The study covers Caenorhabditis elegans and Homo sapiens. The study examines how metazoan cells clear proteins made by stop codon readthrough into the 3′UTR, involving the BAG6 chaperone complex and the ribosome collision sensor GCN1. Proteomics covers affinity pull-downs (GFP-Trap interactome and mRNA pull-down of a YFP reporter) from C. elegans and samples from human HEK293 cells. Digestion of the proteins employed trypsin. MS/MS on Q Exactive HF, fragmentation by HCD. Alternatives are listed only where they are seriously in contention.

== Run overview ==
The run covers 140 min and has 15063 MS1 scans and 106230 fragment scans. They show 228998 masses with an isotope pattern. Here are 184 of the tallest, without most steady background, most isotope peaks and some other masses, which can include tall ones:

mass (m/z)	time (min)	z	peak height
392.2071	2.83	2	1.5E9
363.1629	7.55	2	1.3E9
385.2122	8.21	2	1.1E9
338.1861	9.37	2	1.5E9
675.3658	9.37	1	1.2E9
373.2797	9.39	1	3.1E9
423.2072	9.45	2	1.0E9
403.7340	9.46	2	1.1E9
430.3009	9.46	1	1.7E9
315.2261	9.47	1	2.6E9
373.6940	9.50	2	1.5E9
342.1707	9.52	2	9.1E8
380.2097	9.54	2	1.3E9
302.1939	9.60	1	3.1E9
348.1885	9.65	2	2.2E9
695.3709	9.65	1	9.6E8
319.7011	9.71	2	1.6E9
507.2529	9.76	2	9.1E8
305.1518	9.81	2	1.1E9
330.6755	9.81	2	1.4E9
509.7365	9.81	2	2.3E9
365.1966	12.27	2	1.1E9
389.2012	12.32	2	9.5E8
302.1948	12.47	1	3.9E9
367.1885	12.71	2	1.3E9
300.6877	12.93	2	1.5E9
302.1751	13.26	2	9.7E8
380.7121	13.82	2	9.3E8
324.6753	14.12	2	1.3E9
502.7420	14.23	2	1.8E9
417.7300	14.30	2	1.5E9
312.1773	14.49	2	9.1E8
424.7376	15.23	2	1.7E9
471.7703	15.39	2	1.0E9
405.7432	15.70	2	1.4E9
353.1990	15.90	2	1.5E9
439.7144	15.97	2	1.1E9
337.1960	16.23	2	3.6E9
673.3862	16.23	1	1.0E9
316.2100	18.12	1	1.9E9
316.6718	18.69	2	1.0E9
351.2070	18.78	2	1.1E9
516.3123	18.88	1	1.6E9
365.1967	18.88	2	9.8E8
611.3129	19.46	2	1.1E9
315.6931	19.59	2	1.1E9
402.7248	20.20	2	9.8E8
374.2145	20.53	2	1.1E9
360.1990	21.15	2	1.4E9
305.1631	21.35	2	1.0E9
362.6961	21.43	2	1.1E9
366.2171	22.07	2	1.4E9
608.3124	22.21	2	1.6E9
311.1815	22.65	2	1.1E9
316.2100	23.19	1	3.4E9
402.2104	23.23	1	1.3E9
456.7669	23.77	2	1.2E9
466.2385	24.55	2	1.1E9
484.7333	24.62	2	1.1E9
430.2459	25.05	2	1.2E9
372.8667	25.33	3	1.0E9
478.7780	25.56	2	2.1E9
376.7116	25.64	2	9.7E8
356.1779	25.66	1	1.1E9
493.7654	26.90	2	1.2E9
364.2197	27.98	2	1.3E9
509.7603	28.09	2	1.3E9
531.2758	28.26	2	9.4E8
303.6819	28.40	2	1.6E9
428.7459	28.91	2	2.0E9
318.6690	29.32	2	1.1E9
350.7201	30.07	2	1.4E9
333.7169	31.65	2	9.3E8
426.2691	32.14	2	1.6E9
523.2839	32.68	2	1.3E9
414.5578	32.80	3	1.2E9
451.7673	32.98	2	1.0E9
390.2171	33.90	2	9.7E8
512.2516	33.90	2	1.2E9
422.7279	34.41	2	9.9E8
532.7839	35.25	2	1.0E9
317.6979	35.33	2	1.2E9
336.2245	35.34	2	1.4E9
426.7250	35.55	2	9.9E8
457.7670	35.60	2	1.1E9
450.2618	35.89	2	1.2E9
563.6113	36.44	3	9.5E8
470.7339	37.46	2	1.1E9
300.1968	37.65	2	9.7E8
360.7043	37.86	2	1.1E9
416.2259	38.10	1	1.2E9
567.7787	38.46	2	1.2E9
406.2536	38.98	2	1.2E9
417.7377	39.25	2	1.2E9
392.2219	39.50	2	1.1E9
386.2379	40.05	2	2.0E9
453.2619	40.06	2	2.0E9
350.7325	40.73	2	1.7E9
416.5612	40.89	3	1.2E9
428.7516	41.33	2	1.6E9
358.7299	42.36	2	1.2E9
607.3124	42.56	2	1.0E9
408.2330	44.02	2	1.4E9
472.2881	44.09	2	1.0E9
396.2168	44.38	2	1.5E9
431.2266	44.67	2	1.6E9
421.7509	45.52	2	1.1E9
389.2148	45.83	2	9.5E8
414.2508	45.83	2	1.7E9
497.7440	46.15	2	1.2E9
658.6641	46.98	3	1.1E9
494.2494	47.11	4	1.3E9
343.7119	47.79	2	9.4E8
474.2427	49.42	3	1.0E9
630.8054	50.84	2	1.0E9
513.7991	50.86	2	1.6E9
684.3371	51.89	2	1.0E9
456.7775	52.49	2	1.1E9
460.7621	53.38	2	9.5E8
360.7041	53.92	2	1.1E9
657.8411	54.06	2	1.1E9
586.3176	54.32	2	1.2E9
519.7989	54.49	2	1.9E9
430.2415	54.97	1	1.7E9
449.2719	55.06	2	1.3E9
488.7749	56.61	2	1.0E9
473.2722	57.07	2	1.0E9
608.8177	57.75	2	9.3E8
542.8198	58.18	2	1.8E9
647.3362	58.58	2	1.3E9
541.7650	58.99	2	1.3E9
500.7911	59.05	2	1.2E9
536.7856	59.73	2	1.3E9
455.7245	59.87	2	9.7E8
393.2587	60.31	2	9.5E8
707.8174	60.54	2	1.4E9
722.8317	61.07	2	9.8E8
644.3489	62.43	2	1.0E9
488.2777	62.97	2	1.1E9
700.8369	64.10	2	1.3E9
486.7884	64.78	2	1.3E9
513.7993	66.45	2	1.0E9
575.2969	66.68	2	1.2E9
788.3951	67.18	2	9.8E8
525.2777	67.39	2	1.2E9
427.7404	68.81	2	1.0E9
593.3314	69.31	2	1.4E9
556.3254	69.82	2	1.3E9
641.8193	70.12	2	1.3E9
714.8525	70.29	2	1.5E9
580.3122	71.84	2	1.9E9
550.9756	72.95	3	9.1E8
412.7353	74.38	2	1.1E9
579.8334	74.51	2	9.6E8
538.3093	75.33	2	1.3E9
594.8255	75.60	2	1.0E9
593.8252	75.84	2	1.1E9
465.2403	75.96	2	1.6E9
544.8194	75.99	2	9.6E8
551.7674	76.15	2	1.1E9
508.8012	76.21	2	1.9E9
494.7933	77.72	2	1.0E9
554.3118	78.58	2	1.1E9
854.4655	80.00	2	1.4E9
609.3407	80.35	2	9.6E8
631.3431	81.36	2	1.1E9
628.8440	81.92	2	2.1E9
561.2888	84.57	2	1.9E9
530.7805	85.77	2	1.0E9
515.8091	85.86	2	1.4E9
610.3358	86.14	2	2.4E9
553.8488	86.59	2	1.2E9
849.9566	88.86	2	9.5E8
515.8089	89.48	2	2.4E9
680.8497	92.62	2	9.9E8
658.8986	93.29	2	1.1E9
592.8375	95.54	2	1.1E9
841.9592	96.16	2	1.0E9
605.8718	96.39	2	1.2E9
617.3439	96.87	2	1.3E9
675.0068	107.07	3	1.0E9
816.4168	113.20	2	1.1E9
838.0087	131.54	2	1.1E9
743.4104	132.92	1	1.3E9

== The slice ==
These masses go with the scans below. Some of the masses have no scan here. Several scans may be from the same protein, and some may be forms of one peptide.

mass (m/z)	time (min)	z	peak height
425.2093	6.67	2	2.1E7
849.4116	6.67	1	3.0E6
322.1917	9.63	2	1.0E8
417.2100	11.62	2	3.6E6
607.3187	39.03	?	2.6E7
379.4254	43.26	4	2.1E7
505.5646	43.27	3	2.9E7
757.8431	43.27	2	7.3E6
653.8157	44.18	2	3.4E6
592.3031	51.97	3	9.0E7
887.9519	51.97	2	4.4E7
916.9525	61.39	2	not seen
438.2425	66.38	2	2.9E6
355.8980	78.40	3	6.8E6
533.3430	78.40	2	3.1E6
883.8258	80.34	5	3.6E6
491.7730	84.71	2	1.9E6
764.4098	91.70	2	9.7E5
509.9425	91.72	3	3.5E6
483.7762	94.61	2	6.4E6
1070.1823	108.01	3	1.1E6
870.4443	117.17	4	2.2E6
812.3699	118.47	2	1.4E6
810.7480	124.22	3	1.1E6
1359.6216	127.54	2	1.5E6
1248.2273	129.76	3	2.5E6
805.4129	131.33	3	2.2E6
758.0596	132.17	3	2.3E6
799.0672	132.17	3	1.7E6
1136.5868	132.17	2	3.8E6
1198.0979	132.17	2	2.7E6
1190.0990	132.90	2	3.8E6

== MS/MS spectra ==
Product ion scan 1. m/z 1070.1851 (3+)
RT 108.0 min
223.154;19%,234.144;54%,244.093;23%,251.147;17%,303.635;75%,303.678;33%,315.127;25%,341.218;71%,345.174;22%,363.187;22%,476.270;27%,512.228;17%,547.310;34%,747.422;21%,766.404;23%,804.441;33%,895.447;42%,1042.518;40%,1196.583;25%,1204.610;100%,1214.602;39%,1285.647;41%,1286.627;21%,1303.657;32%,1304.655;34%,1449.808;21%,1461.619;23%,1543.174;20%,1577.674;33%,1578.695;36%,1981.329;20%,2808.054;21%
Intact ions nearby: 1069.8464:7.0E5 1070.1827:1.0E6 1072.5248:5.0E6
ID: HILSSVEEFTAAQDSSAMVGEDVGSLALESK via the M+1 peak
Assignment confidence: highly likely, 90%
Other candidates: none found
Annotation: 1204.610 y12; 234.144 y2; 895.447 b8; 1285.647 b12; 1042.518 b9; 1214.602 b11; 1304.655 y13 iso1; 547.310 y5; 804.441 y8; 1303.657 y13; 476.270 y4; 315.127 internal AQD; 1196.583 b11-H2O; 766.404 b7; 244.093 internal QD; 363.187 y3; 345.174 y3-H2O; 1286.627 y13-NH3; 747.422 y7; 223.154 a2; 251.147 b2

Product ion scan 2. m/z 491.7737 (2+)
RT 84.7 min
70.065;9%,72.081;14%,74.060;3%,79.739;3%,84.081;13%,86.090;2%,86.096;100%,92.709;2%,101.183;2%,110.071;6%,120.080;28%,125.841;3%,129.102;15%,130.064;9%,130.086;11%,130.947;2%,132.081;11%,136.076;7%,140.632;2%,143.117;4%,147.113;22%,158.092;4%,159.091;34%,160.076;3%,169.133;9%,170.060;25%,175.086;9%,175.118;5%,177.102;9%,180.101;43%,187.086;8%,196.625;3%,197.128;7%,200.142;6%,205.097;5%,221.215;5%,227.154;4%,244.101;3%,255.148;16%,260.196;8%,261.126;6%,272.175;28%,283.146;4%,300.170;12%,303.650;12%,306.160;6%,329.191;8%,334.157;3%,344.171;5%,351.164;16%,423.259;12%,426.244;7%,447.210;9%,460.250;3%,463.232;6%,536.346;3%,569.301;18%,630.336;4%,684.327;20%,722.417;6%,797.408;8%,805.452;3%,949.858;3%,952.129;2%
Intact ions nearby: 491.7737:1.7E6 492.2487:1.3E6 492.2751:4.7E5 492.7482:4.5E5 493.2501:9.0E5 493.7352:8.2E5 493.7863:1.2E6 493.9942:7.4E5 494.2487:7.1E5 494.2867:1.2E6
ID: LM(+15.99)WLYLK
Assignment confidence: almost certain, 99%
Other candidates: none found
Annotation: 86.096 imm L/I; 159.091 imm W; 147.113 y1; 129.102 y1-H2O; 84.081 imm K-NH3; 423.259 y3; 130.086 y1-NH3; 447.210 b3; 260.196 y2; 136.076 imm Y; 197.128 b2-CH4SO; 463.232 internal WLY; 722.417 y5; 261.126 b2; 536.346 y4

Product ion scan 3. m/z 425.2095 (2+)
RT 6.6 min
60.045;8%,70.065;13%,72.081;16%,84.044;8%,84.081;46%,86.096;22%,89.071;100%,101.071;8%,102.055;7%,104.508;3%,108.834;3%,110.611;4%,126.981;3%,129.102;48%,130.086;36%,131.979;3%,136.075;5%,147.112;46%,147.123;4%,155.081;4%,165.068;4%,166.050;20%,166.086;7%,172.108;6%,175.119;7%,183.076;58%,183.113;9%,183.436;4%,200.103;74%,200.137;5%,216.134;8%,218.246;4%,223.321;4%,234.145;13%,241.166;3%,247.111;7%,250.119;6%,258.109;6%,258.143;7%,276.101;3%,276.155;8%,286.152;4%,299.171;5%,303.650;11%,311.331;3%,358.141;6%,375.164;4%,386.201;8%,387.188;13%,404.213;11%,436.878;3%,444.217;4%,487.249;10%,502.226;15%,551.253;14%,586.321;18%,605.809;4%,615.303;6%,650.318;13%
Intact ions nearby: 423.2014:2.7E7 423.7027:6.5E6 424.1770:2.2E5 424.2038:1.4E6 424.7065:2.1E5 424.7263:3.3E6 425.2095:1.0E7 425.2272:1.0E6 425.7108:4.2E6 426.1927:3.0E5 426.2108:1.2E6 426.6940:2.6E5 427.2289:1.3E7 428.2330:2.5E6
ID: AQVM(+15.99)QEK
Assignment confidence: almost certain, 99%
Other candidates: none found
Annotation: 200.103 b2; 183.076 b2-NH3; 129.102 y1-H2O; 147.112 y1; 84.081 imm K-NH3; 130.086 y1-NH3; 586.321 y5-CH4SO; 72.081 imm V; 551.253 y4; 387.188 y3-NH3; 650.318 y5; 404.213 y3; 487.249 y4-CH4SO; 386.201 y3-H2O; 276.155 y2; 84.044 imm E-H2O; 101.071 imm Q; 102.055 imm E; 258.143 y2-H2O; 172.108 a2; 299.171 b3

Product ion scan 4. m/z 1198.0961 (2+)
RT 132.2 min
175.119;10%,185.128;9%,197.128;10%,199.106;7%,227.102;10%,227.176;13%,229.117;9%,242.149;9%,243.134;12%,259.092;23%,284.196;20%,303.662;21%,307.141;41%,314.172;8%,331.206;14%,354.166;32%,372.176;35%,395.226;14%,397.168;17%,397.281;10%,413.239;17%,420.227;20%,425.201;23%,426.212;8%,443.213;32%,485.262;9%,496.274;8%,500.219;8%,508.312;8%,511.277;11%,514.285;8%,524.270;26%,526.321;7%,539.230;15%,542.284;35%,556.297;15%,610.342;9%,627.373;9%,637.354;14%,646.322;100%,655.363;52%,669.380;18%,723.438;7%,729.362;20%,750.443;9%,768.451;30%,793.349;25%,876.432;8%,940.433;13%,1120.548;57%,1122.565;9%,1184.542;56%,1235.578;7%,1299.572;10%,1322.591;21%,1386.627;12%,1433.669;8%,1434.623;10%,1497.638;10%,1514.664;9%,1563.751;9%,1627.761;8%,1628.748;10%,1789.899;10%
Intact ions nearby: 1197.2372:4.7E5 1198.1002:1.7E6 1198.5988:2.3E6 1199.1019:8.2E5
ID: EELAVLLLQSDPFFM(+15.99)PEIC(+57.02)K
Assignment confidence: almost certain, 99%
Other candidates: none found
Annotation: 646.322 y5; 1120.548 y9-CH4SO; 1184.542 y9; 655.363 b6; 307.141 y2; 542.284 b5; 372.176 b3; 354.166 b3-H2O; 443.213 b4; 768.451 b7; 524.270 b5-H2O; 793.349 y6; 259.092 b2; 425.201 b4-H2O; 729.362 y6-CH4SO; 420.227 y3; 284.196 internal LAV; 413.239 internal ELAV; 539.230 internal PFFM(+15.99); 637.354 b6-H2O; 227.176 internal LL; 940.433 y7; 243.134 internal EL; 227.102 internal PE; 1497.638 y12-NH3; 1299.572 y10; 397.281 internal LAVL; 185.128 internal LA; 1563.751 y13-CH4SO; 627.373 a6; 1514.664 y12; 750.443 b7-H2O; 242.149 internal LQ; 514.285 a5; 314.172 internal ELA; 500.219 internal PEIC(+57.02); 876.432 y7-CH4SO; 1627.761 y13; 199.106 internal PE-CO; 1235.578 y10-CH4SO

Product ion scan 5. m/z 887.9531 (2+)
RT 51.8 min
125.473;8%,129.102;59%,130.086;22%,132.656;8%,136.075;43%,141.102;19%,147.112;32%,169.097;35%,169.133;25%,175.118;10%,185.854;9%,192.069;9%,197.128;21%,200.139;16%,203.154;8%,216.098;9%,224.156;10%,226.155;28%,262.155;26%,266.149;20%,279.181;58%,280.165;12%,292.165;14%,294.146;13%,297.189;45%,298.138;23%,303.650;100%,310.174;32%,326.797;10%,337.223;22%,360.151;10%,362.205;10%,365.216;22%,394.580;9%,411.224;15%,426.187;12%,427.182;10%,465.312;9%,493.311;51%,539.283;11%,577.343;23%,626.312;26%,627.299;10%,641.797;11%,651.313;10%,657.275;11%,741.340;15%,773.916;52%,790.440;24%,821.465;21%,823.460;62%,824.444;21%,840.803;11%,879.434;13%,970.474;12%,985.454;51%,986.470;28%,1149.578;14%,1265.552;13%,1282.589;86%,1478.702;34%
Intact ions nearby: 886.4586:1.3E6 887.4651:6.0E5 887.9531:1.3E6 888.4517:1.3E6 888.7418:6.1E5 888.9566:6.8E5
ID: KPAPVPAEPFDNTTYK
Assignment confidence: almost certain, 99%
Other candidates: none found
Annotation: 1282.589 y11; 129.102 y1-H2O; 279.181 b3-H2O; 493.311 b5; 985.454 y8; 297.189 b3; 136.075 imm Y; 169.097 internal PA; 1478.702 y13; 310.174 y2; 147.112 y1; 226.155 b2; 626.312 y5; 169.133 internal PV-CO; 790.440 b8; 298.138 internal PAE; 365.216 internal PAPV; 130.086 y1-NH3; 197.128 internal PV; 266.149 internal PAP; 141.102 internal PA-CO; 741.340 y6; 411.224 y3; 1149.578 b11; 292.165 y2-H2O; 1265.552 y11-NH3; 879.434 precursor-NH3++; 280.165 b3-NH3; 641.797 y11++; 360.151 internal PFD; 465.312 a5; 216.098 internal NT

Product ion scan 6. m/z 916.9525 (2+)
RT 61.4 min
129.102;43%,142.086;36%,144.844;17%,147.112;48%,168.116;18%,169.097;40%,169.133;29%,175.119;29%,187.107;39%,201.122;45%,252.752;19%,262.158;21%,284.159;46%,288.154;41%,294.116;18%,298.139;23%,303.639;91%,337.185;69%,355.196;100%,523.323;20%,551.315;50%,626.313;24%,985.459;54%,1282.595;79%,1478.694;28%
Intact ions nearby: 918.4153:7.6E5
ID: K(+58.01)PAPVPAEPFDNTTYK
Assignment confidence: about even, 40%
Other candidates: none found
Annotation: 355.196 b3; 1282.595 y11; 337.185 b3-H2O; 985.459 y8; 551.315 b5; 147.112 y1; 284.159 b2; 129.102 y1-H2O; 169.097 internal PA; 626.313 y5; 298.139 internal PAE; 523.323 a5

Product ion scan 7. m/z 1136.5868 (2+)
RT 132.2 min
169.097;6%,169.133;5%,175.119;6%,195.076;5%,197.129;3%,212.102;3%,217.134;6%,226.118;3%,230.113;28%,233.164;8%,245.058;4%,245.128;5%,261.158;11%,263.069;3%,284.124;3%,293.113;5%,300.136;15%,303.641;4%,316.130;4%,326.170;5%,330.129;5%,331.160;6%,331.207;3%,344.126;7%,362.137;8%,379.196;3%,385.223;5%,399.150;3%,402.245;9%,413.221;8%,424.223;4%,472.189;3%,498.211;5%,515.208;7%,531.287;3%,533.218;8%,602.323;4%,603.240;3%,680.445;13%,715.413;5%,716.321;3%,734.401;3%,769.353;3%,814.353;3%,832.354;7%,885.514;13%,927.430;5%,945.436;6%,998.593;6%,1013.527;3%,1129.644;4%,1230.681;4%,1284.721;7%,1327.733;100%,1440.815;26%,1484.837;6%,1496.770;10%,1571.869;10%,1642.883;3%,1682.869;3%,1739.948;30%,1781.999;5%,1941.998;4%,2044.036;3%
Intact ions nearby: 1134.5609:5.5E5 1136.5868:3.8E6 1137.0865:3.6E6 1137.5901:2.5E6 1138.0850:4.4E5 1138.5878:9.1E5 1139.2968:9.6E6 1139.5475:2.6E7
ID: TQTSDPAMLPTMIGLLAEAGVR
Assignment confidence: almost certain, 99%
Other candidates: none found
Annotation: 1327.733 y13; 1739.948 y17; 230.113 b2; 1440.815 y14; 300.136 internal PAM; 885.514 y9; 1571.869 y15; 402.245 y4; 413.221 internal PAML; 533.218 b5; 515.208 b5-H2O; 832.354 b8; 998.593 y10; 331.160 b3; 169.097 internal PA; 945.436 b9; 175.119 y1; 715.413 y7; 927.430 b9-H2O; 385.223 y4-NH3; 1129.644 y11; 602.323 y6; 1230.681 y12; 1642.883 y16; 331.207 y3; 531.287 y5; 284.124 internal DPA; 814.353 b8-H2O; 1013.527 y20-NH3++; 212.102 b2-H2O

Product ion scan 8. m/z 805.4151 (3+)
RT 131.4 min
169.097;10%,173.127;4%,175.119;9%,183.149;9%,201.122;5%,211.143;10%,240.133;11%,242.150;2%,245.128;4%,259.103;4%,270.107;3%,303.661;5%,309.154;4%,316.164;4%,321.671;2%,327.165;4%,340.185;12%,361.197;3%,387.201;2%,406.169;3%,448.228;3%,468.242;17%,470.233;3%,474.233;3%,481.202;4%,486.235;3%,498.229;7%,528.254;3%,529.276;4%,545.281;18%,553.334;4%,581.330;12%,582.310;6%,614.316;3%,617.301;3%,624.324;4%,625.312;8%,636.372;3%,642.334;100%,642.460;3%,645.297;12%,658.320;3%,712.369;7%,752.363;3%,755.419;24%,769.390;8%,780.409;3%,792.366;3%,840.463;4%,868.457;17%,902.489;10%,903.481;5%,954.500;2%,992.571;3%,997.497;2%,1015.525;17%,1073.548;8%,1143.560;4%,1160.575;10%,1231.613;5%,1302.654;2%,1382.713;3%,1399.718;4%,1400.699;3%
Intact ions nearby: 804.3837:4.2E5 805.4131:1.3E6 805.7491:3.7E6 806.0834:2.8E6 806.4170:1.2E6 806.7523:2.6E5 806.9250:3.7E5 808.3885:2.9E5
ID: PLEQLMGVFPAASGNFLPPSWR
Assignment confidence: almost certain, 99%
Other candidates: none found
Annotation: 642.334 y5; 755.419 y6; 545.281 y4; 868.457 b8; 1015.525 b9; 468.242 b4; 340.185 b3; 581.330 b5; 240.133 internal PAA; 169.097 internal PA; 902.489 y7; 1160.575 y10; 211.143 b2; 175.119 y1; 183.149 a2; 1073.548 y9; 769.390 b7; 625.312 y5-NH3; 712.369 b6; 498.229 internal PAASGN; 1231.613 y11; 327.165 internal PAAS; 1399.718 y13; 245.128 internal FP; 1143.560 y10-NH3; 316.164 internal FPA; 553.334 a5; 840.463 a8; 259.103 internal SGN; 624.324 y5-H2O; 448.228 y3; 406.169 internal SGNF; 528.254 y4-NH3; 752.363 b7-NH3; 361.197 y2; 387.201 internal FPAA; 242.150 internal QL; 321.671 y5++; 1302.654 y12

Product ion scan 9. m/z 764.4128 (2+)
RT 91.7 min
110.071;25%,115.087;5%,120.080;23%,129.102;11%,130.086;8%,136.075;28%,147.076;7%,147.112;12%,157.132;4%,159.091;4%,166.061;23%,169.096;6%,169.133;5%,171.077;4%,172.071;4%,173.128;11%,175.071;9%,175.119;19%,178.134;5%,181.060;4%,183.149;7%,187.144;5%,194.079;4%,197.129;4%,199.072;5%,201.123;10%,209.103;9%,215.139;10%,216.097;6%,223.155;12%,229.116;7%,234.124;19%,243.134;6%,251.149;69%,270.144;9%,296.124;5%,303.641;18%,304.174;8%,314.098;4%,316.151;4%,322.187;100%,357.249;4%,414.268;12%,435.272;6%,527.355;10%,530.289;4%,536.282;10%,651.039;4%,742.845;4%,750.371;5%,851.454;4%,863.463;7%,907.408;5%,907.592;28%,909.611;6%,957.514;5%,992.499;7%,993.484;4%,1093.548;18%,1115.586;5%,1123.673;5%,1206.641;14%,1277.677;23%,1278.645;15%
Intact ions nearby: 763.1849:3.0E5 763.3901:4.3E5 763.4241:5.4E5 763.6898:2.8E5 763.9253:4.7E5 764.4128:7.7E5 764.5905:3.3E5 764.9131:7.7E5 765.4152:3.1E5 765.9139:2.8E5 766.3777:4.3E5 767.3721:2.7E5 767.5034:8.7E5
ID: LHALTELVDVDFR
Assignment confidence: almost certain, 99%
Other candidates: none found
Annotation: 322.187 b3; 251.149 b2; 110.071 imm H; 120.080 imm F; 1277.677 y11; 175.119 y1; 1093.548 y9; 1206.641 b11; 223.155 a2; 536.282 y4; 215.139 internal LT; 209.103 internal HA; 304.174 b3-H2O; 992.499 y8; 863.463 y7; 243.134 internal EL; 435.272 b4; 187.144 internal LT-CO; 750.371 y6; 197.129 internal LT-H2O

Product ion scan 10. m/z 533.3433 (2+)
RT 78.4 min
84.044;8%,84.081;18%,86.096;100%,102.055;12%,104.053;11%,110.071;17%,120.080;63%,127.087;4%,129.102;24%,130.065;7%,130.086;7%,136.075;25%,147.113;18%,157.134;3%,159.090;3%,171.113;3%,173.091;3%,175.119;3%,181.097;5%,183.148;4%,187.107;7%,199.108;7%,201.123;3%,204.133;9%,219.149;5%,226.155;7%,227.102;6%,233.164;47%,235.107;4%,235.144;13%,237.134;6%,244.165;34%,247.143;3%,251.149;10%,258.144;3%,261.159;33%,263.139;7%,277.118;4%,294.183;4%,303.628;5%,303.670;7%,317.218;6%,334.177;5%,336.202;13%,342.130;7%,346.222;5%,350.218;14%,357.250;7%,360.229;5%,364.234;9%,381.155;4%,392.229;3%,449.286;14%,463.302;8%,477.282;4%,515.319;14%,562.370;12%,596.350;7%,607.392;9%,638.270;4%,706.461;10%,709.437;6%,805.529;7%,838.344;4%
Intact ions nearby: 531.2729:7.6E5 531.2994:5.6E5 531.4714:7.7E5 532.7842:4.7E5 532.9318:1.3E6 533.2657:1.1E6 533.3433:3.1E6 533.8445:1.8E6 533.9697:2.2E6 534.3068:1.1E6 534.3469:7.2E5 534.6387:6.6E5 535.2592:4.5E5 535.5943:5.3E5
ID: LFVVHLLPK
Assignment confidence: almost certain, 99%
Other candidates: none found
Annotation: 86.096 imm L/I; 120.080 imm F; 233.164 a2; 244.165 y2; 261.159 b2; 129.102 y1-H2O; 84.081 imm K-NH3; 147.113 y1; 110.071 imm H; 449.286 internal VVHL; 350.218 internal VHL; 336.202 internal VVH; 251.149 internal HL; 706.461 y6; 364.234 internal HLL; 607.392 y5; 463.302 internal VHLL; 805.529 y7; 130.086 y1-NH3; 226.155 y2-H2O; 357.250 y3; 596.350 b5; 709.437 b6; 237.134 internal VH; 360.229 b3; 219.149 internal FV-CO; 247.143 internal FV
Further peaks fit a co-eluting peptide: GHGEWAEAMLPTLGK/3 at m/z 532.93, with 204.133 y2; 317.218 y3; 515.319 y5; 638.270 b6; 838.344 b8

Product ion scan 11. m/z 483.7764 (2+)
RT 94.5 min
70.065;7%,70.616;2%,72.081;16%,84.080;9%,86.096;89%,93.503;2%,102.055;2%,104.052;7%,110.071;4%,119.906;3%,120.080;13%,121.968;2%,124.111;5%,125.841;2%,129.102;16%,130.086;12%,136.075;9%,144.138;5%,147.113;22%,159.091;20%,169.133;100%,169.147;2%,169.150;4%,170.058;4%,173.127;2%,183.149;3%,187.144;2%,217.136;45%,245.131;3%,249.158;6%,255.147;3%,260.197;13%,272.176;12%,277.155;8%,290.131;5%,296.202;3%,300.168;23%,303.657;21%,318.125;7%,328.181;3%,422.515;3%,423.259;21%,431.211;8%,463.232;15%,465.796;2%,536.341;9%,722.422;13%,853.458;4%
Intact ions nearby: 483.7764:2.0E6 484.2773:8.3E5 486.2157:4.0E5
Relative to scan 2, this peptide measures about 15.99 Da lighter. Recurring here: that scan's y1, y2, y3, y4 and y5. Moved by the same mass: scan 2's b2 to 245.131, b3 to 431.211.
ID: LMWLYLK
Assignment confidence: almost certain, 99%
Other candidates: none found
Annotation: 86.096 imm L/I; 217.136 a2; 300.168 internal WL; 147.113 y1; 423.259 y3; 159.091 imm W; 129.102 y1-H2O; 463.232 internal WLY; 722.422 y5; 260.197 y2; 272.176 internal WL-CO; 130.086 y1-NH3; 136.075 imm Y; 84.080 imm K-NH3; 536.341 y4; 431.211 b3; 277.155 internal LY; 104.052 imm M; 318.125 internal MW; 249.158 internal LY-CO; 290.131 internal MW-CO; 853.458 y6; 245.131 b2

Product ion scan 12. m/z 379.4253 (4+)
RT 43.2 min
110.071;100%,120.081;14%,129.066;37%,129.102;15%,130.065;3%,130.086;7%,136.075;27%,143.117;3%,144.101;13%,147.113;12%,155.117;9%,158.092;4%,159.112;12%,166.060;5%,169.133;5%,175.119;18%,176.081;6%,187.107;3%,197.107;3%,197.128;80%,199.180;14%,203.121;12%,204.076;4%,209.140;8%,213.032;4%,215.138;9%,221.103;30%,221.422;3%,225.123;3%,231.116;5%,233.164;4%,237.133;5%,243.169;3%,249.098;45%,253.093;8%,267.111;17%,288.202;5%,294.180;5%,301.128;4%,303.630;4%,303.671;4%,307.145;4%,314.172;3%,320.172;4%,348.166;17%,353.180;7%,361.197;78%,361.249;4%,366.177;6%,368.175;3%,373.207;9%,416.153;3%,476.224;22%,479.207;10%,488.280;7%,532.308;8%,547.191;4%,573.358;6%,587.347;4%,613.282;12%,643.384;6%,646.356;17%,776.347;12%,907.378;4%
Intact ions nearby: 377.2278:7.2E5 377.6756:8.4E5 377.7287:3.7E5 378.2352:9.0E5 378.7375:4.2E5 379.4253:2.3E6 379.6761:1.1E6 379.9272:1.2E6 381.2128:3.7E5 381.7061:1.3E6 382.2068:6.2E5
ID: EIEHVMYHDWR
Assignment confidence: almost certain, 99%
Other candidates: none found
Annotation: 110.071 imm H; 361.197 y2; 136.075 imm Y; 476.224 y3; 175.119 y1; 348.166 internal EHV-H2O; 613.282 y4; 776.347 y5; 215.138 a2; 366.177 internal EHV; 158.092 y1-NH3; 907.378 y6; 307.145 y4++; 368.175 internal HVM; 416.153 internal YHD; 225.123 b2-H2O

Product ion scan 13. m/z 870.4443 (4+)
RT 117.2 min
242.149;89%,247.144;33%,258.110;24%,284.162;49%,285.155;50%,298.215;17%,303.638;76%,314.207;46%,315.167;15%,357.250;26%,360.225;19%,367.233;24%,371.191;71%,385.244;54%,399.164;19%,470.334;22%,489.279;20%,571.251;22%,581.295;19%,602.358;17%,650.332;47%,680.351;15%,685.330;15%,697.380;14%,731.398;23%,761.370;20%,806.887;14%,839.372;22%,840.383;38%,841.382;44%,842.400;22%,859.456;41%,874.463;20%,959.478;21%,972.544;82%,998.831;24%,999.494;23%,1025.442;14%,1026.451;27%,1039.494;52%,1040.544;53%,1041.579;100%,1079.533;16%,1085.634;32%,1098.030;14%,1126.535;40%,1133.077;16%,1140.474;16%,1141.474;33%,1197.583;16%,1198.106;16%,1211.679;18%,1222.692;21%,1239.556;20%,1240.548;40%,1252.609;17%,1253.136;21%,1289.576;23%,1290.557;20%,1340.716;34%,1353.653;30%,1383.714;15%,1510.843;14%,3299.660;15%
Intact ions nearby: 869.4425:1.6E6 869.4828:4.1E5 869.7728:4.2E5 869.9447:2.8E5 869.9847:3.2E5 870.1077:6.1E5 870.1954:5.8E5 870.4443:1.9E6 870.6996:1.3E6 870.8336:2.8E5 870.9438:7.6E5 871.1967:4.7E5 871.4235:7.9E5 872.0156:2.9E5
ID: IQELTQMLQESHSSLVSTNEHLLQELSQVR via the M+1 peak
Assignment confidence: about even, 45%
Other candidates: IQELTQMLQESHSSLVSTN(+0.98)EHLLQELSQVR, less likely, 35%
Annotation for the first candidate: 242.149 b2; 972.544 y8; 371.191 b3; 859.456 y7; 1085.634 y9; 998.831 y26+++; 731.398 y6; 1222.692 y10; 959.478 b25+++; 489.279 y4; 399.164 internal SHSS; 1252.609 y22-NH3++; 602.358 y5; 1197.583 b10-NH3; 1079.533 y28+++; 315.167 internal SQV; 806.887 b14++

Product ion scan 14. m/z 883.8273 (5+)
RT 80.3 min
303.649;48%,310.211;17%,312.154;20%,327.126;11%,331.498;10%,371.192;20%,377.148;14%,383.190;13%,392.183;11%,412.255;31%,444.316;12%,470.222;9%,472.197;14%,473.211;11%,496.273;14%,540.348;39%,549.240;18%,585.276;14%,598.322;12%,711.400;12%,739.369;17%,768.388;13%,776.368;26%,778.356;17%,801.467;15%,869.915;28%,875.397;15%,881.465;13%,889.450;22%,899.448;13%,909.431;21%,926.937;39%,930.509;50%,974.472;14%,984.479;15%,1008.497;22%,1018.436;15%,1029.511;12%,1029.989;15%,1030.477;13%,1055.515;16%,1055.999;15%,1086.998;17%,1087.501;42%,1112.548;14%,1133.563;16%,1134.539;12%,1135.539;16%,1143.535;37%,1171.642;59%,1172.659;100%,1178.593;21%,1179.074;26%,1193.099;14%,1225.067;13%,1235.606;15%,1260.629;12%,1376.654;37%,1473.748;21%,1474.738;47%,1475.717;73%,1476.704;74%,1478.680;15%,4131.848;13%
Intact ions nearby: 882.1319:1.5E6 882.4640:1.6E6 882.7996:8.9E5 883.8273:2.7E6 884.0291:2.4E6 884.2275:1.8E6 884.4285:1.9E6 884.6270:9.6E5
ID: IPVDASKPNPNDVEFDNLYLDM(+15.99)NGIIHPC(+57.02)THPEDKPAPK via the M+1 peak
Assignment confidence: more likely than not, 70%
Other candidates: IPVDASKPNPNDVEFDNLYLDM(+15.99)N(+0.98)GIIHPC(+57.02)THPEDKPAPK, less likely, 15%
Annotation for the first candidate: 1476.704 b14; 1087.501 y19++ iso1; 540.348 y5; 926.937 b17++; 1376.654 y12; 1143.535 y20++; 412.255 y4; 869.915 b16++; 1179.074 b21++; 312.154 internal PVD; 1086.998 y19++; 310.211 b3; 1055.999 b19-H2O++; 1112.548 b20-H2O++; 496.273 b5; 974.472 b18-H2O++; 1225.067 y21++; 881.465 y8; 383.190 internal PVDA; 1029.511 y18++; 711.400 b7; 1134.539 y20-H2O++; 327.126 internal PND; 470.222 internal PEDK

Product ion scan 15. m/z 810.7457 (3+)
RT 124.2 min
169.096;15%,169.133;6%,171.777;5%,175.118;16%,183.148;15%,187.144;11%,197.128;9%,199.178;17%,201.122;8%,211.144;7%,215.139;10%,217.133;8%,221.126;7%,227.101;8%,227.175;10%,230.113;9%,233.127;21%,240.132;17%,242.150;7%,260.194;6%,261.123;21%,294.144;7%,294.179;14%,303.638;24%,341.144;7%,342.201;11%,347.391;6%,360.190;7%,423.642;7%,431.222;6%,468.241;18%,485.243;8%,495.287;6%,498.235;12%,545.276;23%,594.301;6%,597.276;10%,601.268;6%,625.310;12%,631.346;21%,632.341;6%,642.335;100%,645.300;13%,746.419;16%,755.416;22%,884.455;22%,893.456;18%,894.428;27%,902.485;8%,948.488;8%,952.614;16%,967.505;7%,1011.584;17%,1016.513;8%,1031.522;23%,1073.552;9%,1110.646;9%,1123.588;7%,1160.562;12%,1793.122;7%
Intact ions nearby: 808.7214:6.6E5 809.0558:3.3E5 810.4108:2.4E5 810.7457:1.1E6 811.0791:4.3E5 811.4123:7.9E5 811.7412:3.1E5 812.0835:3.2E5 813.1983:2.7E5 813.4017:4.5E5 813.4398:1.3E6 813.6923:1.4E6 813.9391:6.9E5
Compared with scan 8, this peptide measures about 15.99 Da heavier. The peaks in common include scan 8's b4, y1, y4, y5, y6, y7, y9 and y10. Shifted by that mass: scan 8's b8 to 884.455, b9 to 1031.522.
ID: PLEQLM(+15.99)GVFPAASGNFLPPSWR
Assignment confidence: almost certain, 99%
Other candidates: none found
Annotation: 642.335 y5; 1031.522 b9; 545.276 y4; 755.416 y6; 884.455 b8; 468.241 b4; 240.132 internal PAA; 175.118 y1; 183.148 a2; 1160.562 y10; 625.310 y5-NH3; 230.113 internal AAS; 1073.552 y9; 1016.513 y8; 902.485 y7; 211.144 b2

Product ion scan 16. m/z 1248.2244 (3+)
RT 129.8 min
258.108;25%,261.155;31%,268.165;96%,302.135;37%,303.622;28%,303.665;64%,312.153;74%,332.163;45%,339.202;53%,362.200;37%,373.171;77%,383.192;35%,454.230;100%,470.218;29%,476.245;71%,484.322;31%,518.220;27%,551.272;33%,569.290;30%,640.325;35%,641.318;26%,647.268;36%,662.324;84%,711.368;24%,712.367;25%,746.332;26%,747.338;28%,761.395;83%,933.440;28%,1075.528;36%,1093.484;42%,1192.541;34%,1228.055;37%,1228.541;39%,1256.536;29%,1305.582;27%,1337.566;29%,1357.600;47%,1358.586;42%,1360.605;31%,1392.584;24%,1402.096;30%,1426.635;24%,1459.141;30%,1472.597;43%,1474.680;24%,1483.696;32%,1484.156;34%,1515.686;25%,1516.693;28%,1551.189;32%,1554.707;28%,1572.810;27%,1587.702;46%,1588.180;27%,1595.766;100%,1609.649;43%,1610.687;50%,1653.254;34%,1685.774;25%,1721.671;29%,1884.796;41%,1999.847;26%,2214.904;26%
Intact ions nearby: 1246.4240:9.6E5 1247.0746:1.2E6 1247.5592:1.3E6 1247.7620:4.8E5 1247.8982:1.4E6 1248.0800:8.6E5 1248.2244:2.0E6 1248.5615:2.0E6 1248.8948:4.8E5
ID: ASVDPVAADLEM(+15.99)AAGLTDIFQHDTYC(+57.02)GDVWNTNK via the M+2 peak
Assignment confidence: more likely than not, 80%
Other candidates: ASVDPVAADLEM(+15.99)AAGLTDIFQ(+0.98)HDTYC(+57.02)GDVWNTNK via the M+1 peak, less likely, 15%
Annotation for the first candidate: 454.230 internal PVAAD; 268.165 internal PVA; 662.324 y5; 761.395 y6; 373.171 b4; 312.153 internal VDP; 476.245 y4; 339.202 internal PVAA; 1357.600 y11; 1472.597 y12; 1609.649 y13; 1093.484 y9; 1884.796 y15; 302.135 internal SVD; 1228.055 y21++; 362.200 y3; 383.192 internal DPVA; 640.325 b7; 1192.541 b23++; 551.272 b6-H2O; 1551.189 y27++; 261.155 y2; 569.290 b6; 1256.536 y10; 470.218 b5; 933.440 y8; 258.108 internal AAD; 1515.686 y26++; 712.367 b8 iso1; 711.368 b8; 1392.584 y24-H2O++

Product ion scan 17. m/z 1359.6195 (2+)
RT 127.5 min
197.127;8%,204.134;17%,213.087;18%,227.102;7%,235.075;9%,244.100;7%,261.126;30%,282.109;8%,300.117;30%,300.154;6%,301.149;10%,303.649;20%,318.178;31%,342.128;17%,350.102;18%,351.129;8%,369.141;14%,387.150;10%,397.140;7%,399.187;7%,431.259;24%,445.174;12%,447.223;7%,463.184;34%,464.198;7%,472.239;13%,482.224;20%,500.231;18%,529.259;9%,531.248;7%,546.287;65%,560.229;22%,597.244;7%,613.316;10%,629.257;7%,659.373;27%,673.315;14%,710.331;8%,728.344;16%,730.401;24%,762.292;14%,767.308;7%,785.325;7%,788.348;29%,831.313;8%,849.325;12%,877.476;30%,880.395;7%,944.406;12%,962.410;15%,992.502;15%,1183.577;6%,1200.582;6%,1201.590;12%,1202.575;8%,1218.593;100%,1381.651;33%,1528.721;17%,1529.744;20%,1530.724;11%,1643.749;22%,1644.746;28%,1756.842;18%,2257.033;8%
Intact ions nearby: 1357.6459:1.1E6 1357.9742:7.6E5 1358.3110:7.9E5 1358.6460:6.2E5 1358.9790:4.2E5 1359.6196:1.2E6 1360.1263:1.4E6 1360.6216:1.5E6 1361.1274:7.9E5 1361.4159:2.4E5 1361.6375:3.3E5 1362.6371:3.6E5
ID: LM(+15.99)SDPDSSIIDFYPEDFAIDLNGK
Assignment confidence: almost certain, 99%
Other candidates: none found
Annotation: 1218.593 y11; 546.287 y5; 463.184 b4; 1381.651 y12; 318.178 y3; 877.476 y8; 261.126 b2; 300.117 internal SDP; 1644.746 y14 iso1; 659.373 y6; 730.401 y7; 431.259 y4; 560.229 b5; 1643.749 y14; 213.087 internal DP; 1756.842 y15; 500.231 internal PDSSI; 350.102 internal M(+15.99)SD; 204.134 y2; 1528.721 y13; 342.128 internal PED; 962.410 b9; 992.502 y9; 673.315 internal PEDFAI; 762.292 b7; 944.406 b9-H2O; 849.325 b8; 445.174 b4-H2O; 613.316 internal PDSSII; 387.150 internal PDSS; 301.149 y3-NH3; 235.075 internal M(+15.99)S; 529.259 y5-NH3; 282.109 internal SDP-H2O; 197.127 b2-CH4SO; 831.313 b8-H2O; 399.187 b4-CH4SO; 447.223 internal DFAI; 785.325 b8-CH4SO; 227.102 internal PE; 1200.582 y11-H2O; 300.154 internal AID

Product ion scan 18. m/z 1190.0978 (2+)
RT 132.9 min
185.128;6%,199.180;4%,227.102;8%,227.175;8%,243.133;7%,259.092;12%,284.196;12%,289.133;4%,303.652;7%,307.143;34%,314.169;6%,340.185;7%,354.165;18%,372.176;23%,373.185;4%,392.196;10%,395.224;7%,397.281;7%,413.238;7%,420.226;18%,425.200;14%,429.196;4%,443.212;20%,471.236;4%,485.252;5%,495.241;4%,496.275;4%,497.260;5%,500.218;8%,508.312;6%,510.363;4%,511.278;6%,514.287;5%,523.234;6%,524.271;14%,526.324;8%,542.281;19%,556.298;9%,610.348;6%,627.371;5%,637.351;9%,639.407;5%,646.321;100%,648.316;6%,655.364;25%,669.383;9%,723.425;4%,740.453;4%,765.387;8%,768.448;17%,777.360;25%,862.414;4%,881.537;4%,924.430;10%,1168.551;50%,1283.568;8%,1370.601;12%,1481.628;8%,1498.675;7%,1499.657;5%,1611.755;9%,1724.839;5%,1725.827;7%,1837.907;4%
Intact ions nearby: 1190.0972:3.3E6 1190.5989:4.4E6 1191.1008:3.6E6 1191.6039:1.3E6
Against scan 4, the neutral mass is about 16.00 Da lighter. Recurring here: scan 4's b3, b4, b5, b6, b7, y2, y3 and y5. Moved by the same mass: that scan's y6 to 777.360, y7 to 924.430, y9 to 1168.551, y10 to 1283.568, y12 to 1498.675.
ID: EELAVLLLQSDPFFMPEIC(+57.02)K
Assignment confidence: almost certain, 99%
Other candidates: none found
Annotation: 646.321 y5; 1168.551 y9; 307.143 y2; 655.364 b6; 777.360 y6; 372.176 b3; 443.212 b4; 542.281 b5; 354.165 b3-H2O; 420.226 y3; 768.448 b7; 425.200 b4-H2O; 524.271 b5-H2O; 284.196 internal LAV; 259.092 b2; 1370.601 y11; 392.196 internal PFF; 924.430 y7; 637.351 b6-H2O; 1611.755 y13; 227.102 internal PE; 500.218 internal PEIC(+57.02); 227.175 internal LL; 1481.628 y12-NH3; 1283.568 y10; 243.133 internal EL; 340.185 internal PEI; 413.238 internal ELAV; 397.281 internal LAVL; 1498.675 y12; 523.234 internal PFFM; 185.128 internal LA; 314.169 internal ELA; 1724.839 y14; 627.371 a6; 514.287 a5; 289.133 y2-H2O; 740.453 a7; 199.180 internal LL-CO; 1837.907 y15; 881.537 b8

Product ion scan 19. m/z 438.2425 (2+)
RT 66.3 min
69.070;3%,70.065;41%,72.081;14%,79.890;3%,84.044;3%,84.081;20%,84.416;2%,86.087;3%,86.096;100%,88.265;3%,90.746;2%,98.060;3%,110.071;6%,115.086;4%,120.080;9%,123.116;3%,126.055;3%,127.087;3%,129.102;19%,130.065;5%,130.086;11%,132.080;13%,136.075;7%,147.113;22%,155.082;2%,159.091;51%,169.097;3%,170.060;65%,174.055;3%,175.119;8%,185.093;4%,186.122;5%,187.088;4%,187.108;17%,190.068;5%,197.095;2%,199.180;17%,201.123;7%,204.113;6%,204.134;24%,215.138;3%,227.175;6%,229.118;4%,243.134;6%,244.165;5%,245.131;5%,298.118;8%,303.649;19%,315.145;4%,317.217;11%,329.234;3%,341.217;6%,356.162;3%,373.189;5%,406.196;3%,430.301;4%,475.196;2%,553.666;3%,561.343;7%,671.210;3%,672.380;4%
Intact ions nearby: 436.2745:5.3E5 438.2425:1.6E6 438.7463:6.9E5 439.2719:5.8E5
ID: WQMLIGK
Assignment confidence: almost certain, 99%
Other candidates: none found
Annotation: 86.096 imm L/I; 159.091 imm W; 204.134 y2; 147.113 y1; 84.081 imm K-NH3; 129.102 y1-H2O; 187.108 y2-NH3; 199.180 internal LI-CO; 317.217 y3; 130.086 y1-NH3; 298.118 b2-NH3; 561.343 y5; 227.175 internal LI; 373.189 internal QML; 245.131 internal ML; 186.122 y2-H2O; 315.145 b2; 430.301 y4; 672.380 y6-NH3; 84.044 imm Q-NH3

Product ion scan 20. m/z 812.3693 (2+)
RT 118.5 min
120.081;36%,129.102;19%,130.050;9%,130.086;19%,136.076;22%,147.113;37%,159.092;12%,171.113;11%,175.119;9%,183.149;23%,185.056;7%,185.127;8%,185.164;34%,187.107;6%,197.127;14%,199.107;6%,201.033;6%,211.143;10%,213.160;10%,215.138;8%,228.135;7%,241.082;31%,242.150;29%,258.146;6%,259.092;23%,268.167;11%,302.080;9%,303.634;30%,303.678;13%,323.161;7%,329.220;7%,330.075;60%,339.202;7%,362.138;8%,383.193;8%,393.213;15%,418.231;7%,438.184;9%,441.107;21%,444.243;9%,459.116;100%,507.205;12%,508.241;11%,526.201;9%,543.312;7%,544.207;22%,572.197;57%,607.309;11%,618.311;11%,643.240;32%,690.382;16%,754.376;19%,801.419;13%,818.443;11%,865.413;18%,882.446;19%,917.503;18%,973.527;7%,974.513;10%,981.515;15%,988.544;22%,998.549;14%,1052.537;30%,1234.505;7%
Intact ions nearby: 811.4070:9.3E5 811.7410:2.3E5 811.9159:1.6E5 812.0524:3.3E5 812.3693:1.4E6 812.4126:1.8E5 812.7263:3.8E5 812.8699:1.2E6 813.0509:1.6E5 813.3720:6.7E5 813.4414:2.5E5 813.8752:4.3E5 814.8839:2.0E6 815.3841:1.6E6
ID: C(+39.99)GEEIAVQFVDM(+15.99)VK
Assignment confidence: more likely than not, 75%
Other candidates: none found
Annotation: 459.116 b4; 330.075 b3; 572.197 b5; 147.113 y1; 120.081 imm F; 643.240 b6; 241.082 internal EE-H2O; 1052.537 y9; 259.092 internal EE; 544.207 a5; 988.544 y9-CH4SO; 441.107 b4-H2O; 882.446 y7; 129.102 y1-H2O; 130.086 y1-NH3; 754.376 y6; 917.503 y8-CH4SO; 865.413 y7-NH3; 690.382 y6-CH4SO; 981.515 y8; 393.213 y3; 508.241 y4; 171.113 internal AV; 607.309 y5; 444.243 y4-CH4SO; 302.080 a3; 185.127 internal IA; 362.138 internal VDM(+15.99); 329.220 y3-CH4SO; 228.135 internal VQ; 543.312 y5-CH4SO; 201.033 b2

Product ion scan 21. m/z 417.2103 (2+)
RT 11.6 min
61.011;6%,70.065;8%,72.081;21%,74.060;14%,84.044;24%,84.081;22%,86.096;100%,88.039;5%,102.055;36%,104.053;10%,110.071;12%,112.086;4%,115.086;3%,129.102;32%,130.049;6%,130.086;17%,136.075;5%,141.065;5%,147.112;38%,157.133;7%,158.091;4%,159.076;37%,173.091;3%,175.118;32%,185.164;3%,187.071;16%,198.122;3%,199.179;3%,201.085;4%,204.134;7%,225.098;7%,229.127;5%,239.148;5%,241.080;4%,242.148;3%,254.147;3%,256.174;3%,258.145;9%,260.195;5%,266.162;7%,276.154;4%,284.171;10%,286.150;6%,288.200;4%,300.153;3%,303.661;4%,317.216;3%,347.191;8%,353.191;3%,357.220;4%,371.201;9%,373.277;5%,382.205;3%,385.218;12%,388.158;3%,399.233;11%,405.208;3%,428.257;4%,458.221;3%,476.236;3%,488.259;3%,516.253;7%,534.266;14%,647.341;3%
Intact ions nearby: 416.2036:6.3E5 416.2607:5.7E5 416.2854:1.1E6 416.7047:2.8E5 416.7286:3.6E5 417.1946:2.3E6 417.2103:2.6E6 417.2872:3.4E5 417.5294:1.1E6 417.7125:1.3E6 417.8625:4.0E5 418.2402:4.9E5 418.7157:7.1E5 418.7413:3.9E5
ID: DAIYSHK
Assignment confidence: almost certain, 98%
Other candidates: none found
Annotation: 86.096 imm L/I; 147.112 y1; 159.076 a2; 129.102 y1-H2O; 84.081 imm K-NH3; 130.086 y1-NH3; 187.071 b2; 534.266 y4; 110.071 imm H; 284.171 y2; 371.201 y3; 225.098 internal SH; 516.253 y4-H2O; 266.162 y2-H2O; 136.075 imm Y; 88.039 a1; 388.158 internal YSH; 300.153 b3; 353.191 y3-H2O

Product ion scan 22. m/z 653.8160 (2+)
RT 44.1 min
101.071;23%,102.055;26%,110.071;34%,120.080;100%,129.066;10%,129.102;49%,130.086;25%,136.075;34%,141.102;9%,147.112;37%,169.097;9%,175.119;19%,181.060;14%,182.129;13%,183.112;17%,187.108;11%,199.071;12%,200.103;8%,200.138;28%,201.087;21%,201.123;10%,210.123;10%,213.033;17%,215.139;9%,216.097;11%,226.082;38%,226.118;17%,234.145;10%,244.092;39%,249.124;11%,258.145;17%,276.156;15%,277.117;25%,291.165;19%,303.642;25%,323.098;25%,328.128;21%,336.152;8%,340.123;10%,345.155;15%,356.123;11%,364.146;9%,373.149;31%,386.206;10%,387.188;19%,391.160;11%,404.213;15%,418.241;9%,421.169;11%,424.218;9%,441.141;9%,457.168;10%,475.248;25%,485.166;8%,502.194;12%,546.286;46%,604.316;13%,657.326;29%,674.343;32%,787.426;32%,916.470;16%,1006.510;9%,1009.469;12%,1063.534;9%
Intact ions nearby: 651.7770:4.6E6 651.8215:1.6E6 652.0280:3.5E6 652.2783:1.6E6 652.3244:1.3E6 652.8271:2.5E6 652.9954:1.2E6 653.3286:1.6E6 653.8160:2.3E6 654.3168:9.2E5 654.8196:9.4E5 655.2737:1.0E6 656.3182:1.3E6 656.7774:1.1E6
ID: ENFELQAAQEK
Assignment confidence: almost certain, 99%
Other candidates: none found
Annotation: 120.080 imm F; 129.102 y1-H2O; 546.286 y5; 244.092 b2; 226.082 b2-H2O; 147.112 y1; 674.343 y6; 787.426 y7; 373.149 b3-H2O; 102.055 a1; 277.117 internal FE; 475.248 y4; 130.086 y1-NH3; 101.071 imm Q; 387.188 y3-NH3; 258.145 y2-H2O; 916.470 y8; 276.156 y2; 404.213 y3; 502.194 b4-H2O; 249.124 internal FE-CO; 216.097 a2; 391.160 b3; 386.206 y3-H2O; 1063.534 y9; 200.103 internal QA

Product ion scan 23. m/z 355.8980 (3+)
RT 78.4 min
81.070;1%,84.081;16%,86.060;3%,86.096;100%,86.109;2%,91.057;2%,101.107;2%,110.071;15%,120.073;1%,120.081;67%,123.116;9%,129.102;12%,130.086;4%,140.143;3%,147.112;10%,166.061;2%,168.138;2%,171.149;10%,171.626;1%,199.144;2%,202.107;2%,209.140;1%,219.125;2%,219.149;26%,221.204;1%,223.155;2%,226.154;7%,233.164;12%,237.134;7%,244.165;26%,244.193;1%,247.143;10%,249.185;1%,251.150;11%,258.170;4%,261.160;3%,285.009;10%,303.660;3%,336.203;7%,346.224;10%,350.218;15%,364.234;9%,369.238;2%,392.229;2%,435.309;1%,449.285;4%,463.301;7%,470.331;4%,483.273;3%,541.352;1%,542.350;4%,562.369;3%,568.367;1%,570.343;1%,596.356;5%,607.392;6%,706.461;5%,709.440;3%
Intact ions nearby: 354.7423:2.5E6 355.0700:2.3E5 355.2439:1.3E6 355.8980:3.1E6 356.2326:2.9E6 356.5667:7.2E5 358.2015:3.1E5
The same neutral mass as scan 10, at another charge and at about the same time. Shared peaks include scan 10's b2, b5, b6, y1, y2, y5 and y6.
ID: LFVVHLLPK
Assignment confidence: almost certain, 99%
Other candidates: none found
Annotation: 86.096 imm L/I; 120.081 imm F; 219.149 internal FV-CO; 244.165 y2; 84.081 imm K-NH3; 110.071 imm H; 350.218 precursor-NH3+++; 129.102 y1-H2O; 233.164 a2; 251.150 internal HL; 247.143 internal FV; 147.112 y1; 171.149 internal VV-CO; 364.234 internal HLL; 226.154 y2-H2O; 463.301 internal VHLL; 237.134 internal VH; 336.203 internal VVH; 607.392 y5; 706.461 y6; 596.356 b5; 470.331 y4; 130.086 y1-NH3; 449.285 internal VVHL; 483.273 internal FVVH; 709.440 b6; 261.160 b2; 101.107 imm K; 223.155 internal HL-CO; 199.144 internal VV; 209.140 internal VH-CO

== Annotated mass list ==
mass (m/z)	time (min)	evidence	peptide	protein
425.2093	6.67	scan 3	AQVM(+15.99)QEK	CCDC127
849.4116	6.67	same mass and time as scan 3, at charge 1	AQVM(+15.99)QEK	CCDC127
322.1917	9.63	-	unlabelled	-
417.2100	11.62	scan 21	DAIYSHK	ZC3HAV1
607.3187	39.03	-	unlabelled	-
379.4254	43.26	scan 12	EIEHVMYHDWR	MRPS34
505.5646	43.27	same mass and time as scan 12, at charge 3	EIEHVMYHDWR	MRPS34
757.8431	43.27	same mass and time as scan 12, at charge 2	EIEHVMYHDWR	MRPS34
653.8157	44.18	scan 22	ENFELQAAQEK	ANKRD17
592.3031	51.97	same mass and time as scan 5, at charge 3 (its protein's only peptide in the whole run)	KPAPVPAEPFDNTTYK	NDUFV3 (rests on one peptide)
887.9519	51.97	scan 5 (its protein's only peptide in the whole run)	KPAPVPAEPFDNTTYK	NDUFV3 (rests on one peptide)
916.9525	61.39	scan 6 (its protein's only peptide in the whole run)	K(+58.01)PAPVPAEPFDNTTYK (only a guess)	NDUFV3, if the peptide is right (rests on one peptide)
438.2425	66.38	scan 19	WQMLIGK	ZC3HAV1
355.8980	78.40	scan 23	LFVVHLLPK	CEP72
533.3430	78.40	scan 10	LFVVHLLPK	CEP72
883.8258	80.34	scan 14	IPVDASKPNPNDVEFDNLYLDM(+15.99)NGIIHPC(+57.02)THPEDKPAPK via the M+1 peak (uncertain)	XRN2
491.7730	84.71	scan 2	LM(+15.99)WLYLK	CCDC127
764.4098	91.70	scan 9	LHALTELVDVDFR	CEP72
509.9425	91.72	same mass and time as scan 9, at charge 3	LHALTELVDVDFR	CEP72
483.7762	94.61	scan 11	LMWLYLK	CCDC127
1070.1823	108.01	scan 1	HILSSVEEFTAAQDSSAMVGEDVGSLALESK via the M+1 peak	CEP72
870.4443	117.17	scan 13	IQELTQMLQESHSSLVSTNEHLLQELSQVR via the M+1 peak (uncertain)	CEP72
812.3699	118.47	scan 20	C(+39.99)GEEIAVQFVDM(+15.99)VK (uncertain)	PHGDH, if the peptide is right
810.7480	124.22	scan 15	PLEQLM(+15.99)GVFPAASGNFLPPSWR	XRN2
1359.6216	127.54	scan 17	LM(+15.99)SDPDSSIIDFYPEDFAIDLNGK	XRN2
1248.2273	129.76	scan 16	ASVDPVAADLEM(+15.99)AAGLTDIFQHDTYC(+57.02)GDVWNTNK via the M+2 peak (uncertain)	CCDC127
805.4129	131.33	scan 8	PLEQLMGVFPAASGNFLPPSWR	XRN2
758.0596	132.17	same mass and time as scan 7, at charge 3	TQTSDPAMLPTMIGLLAEAGVR	PHGDH
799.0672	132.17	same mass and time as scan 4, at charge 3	EELAVLLLQSDPFFM(+15.99)PEIC(+57.02)K	ZC3HAV1
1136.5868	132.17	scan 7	TQTSDPAMLPTMIGLLAEAGVR	PHGDH
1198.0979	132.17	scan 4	EELAVLLLQSDPFFM(+15.99)PEIC(+57.02)K	ZC3HAV1
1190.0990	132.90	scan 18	EELAVLLLQSDPFFMPEIC(+57.02)K	ZC3HAV1

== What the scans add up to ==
- Scans 1, 9, 10, 13 and 23: 4 peptides of Centrosomal protein of 72 kDa (CEP72, Q9P209, Homo sapiens). These scans cover residues 97-109, 122-130, 452-482 and 581-610 of its 647 residues.
- Scans 2, 3, 11 and 16: 3 peptides of Coiled-coil domain-containing protein 127 (CCDC127, Q96BQ5, Homo sapiens). These scans cover residues 125-131, 194-227 and 233-239 of its 260 residues.
- Scans 4, 18, 19 and 21: 3 peptides of Zinc finger CCCH-type antiviral protein 1 (ZC3HAV1, Q7Z2W4, Homo sapiens). These scans cover residues 132-151, 538-544 and 823-829 of its 902 residues.
- Scans 8, 14, 15 and 17: 3 peptides of 5'-3' exoribonuclease 2 (XRN2, Q9H0D6, Homo sapiens). These scans cover residues 34-72, 594-615 and 617-640 of its 950 residues.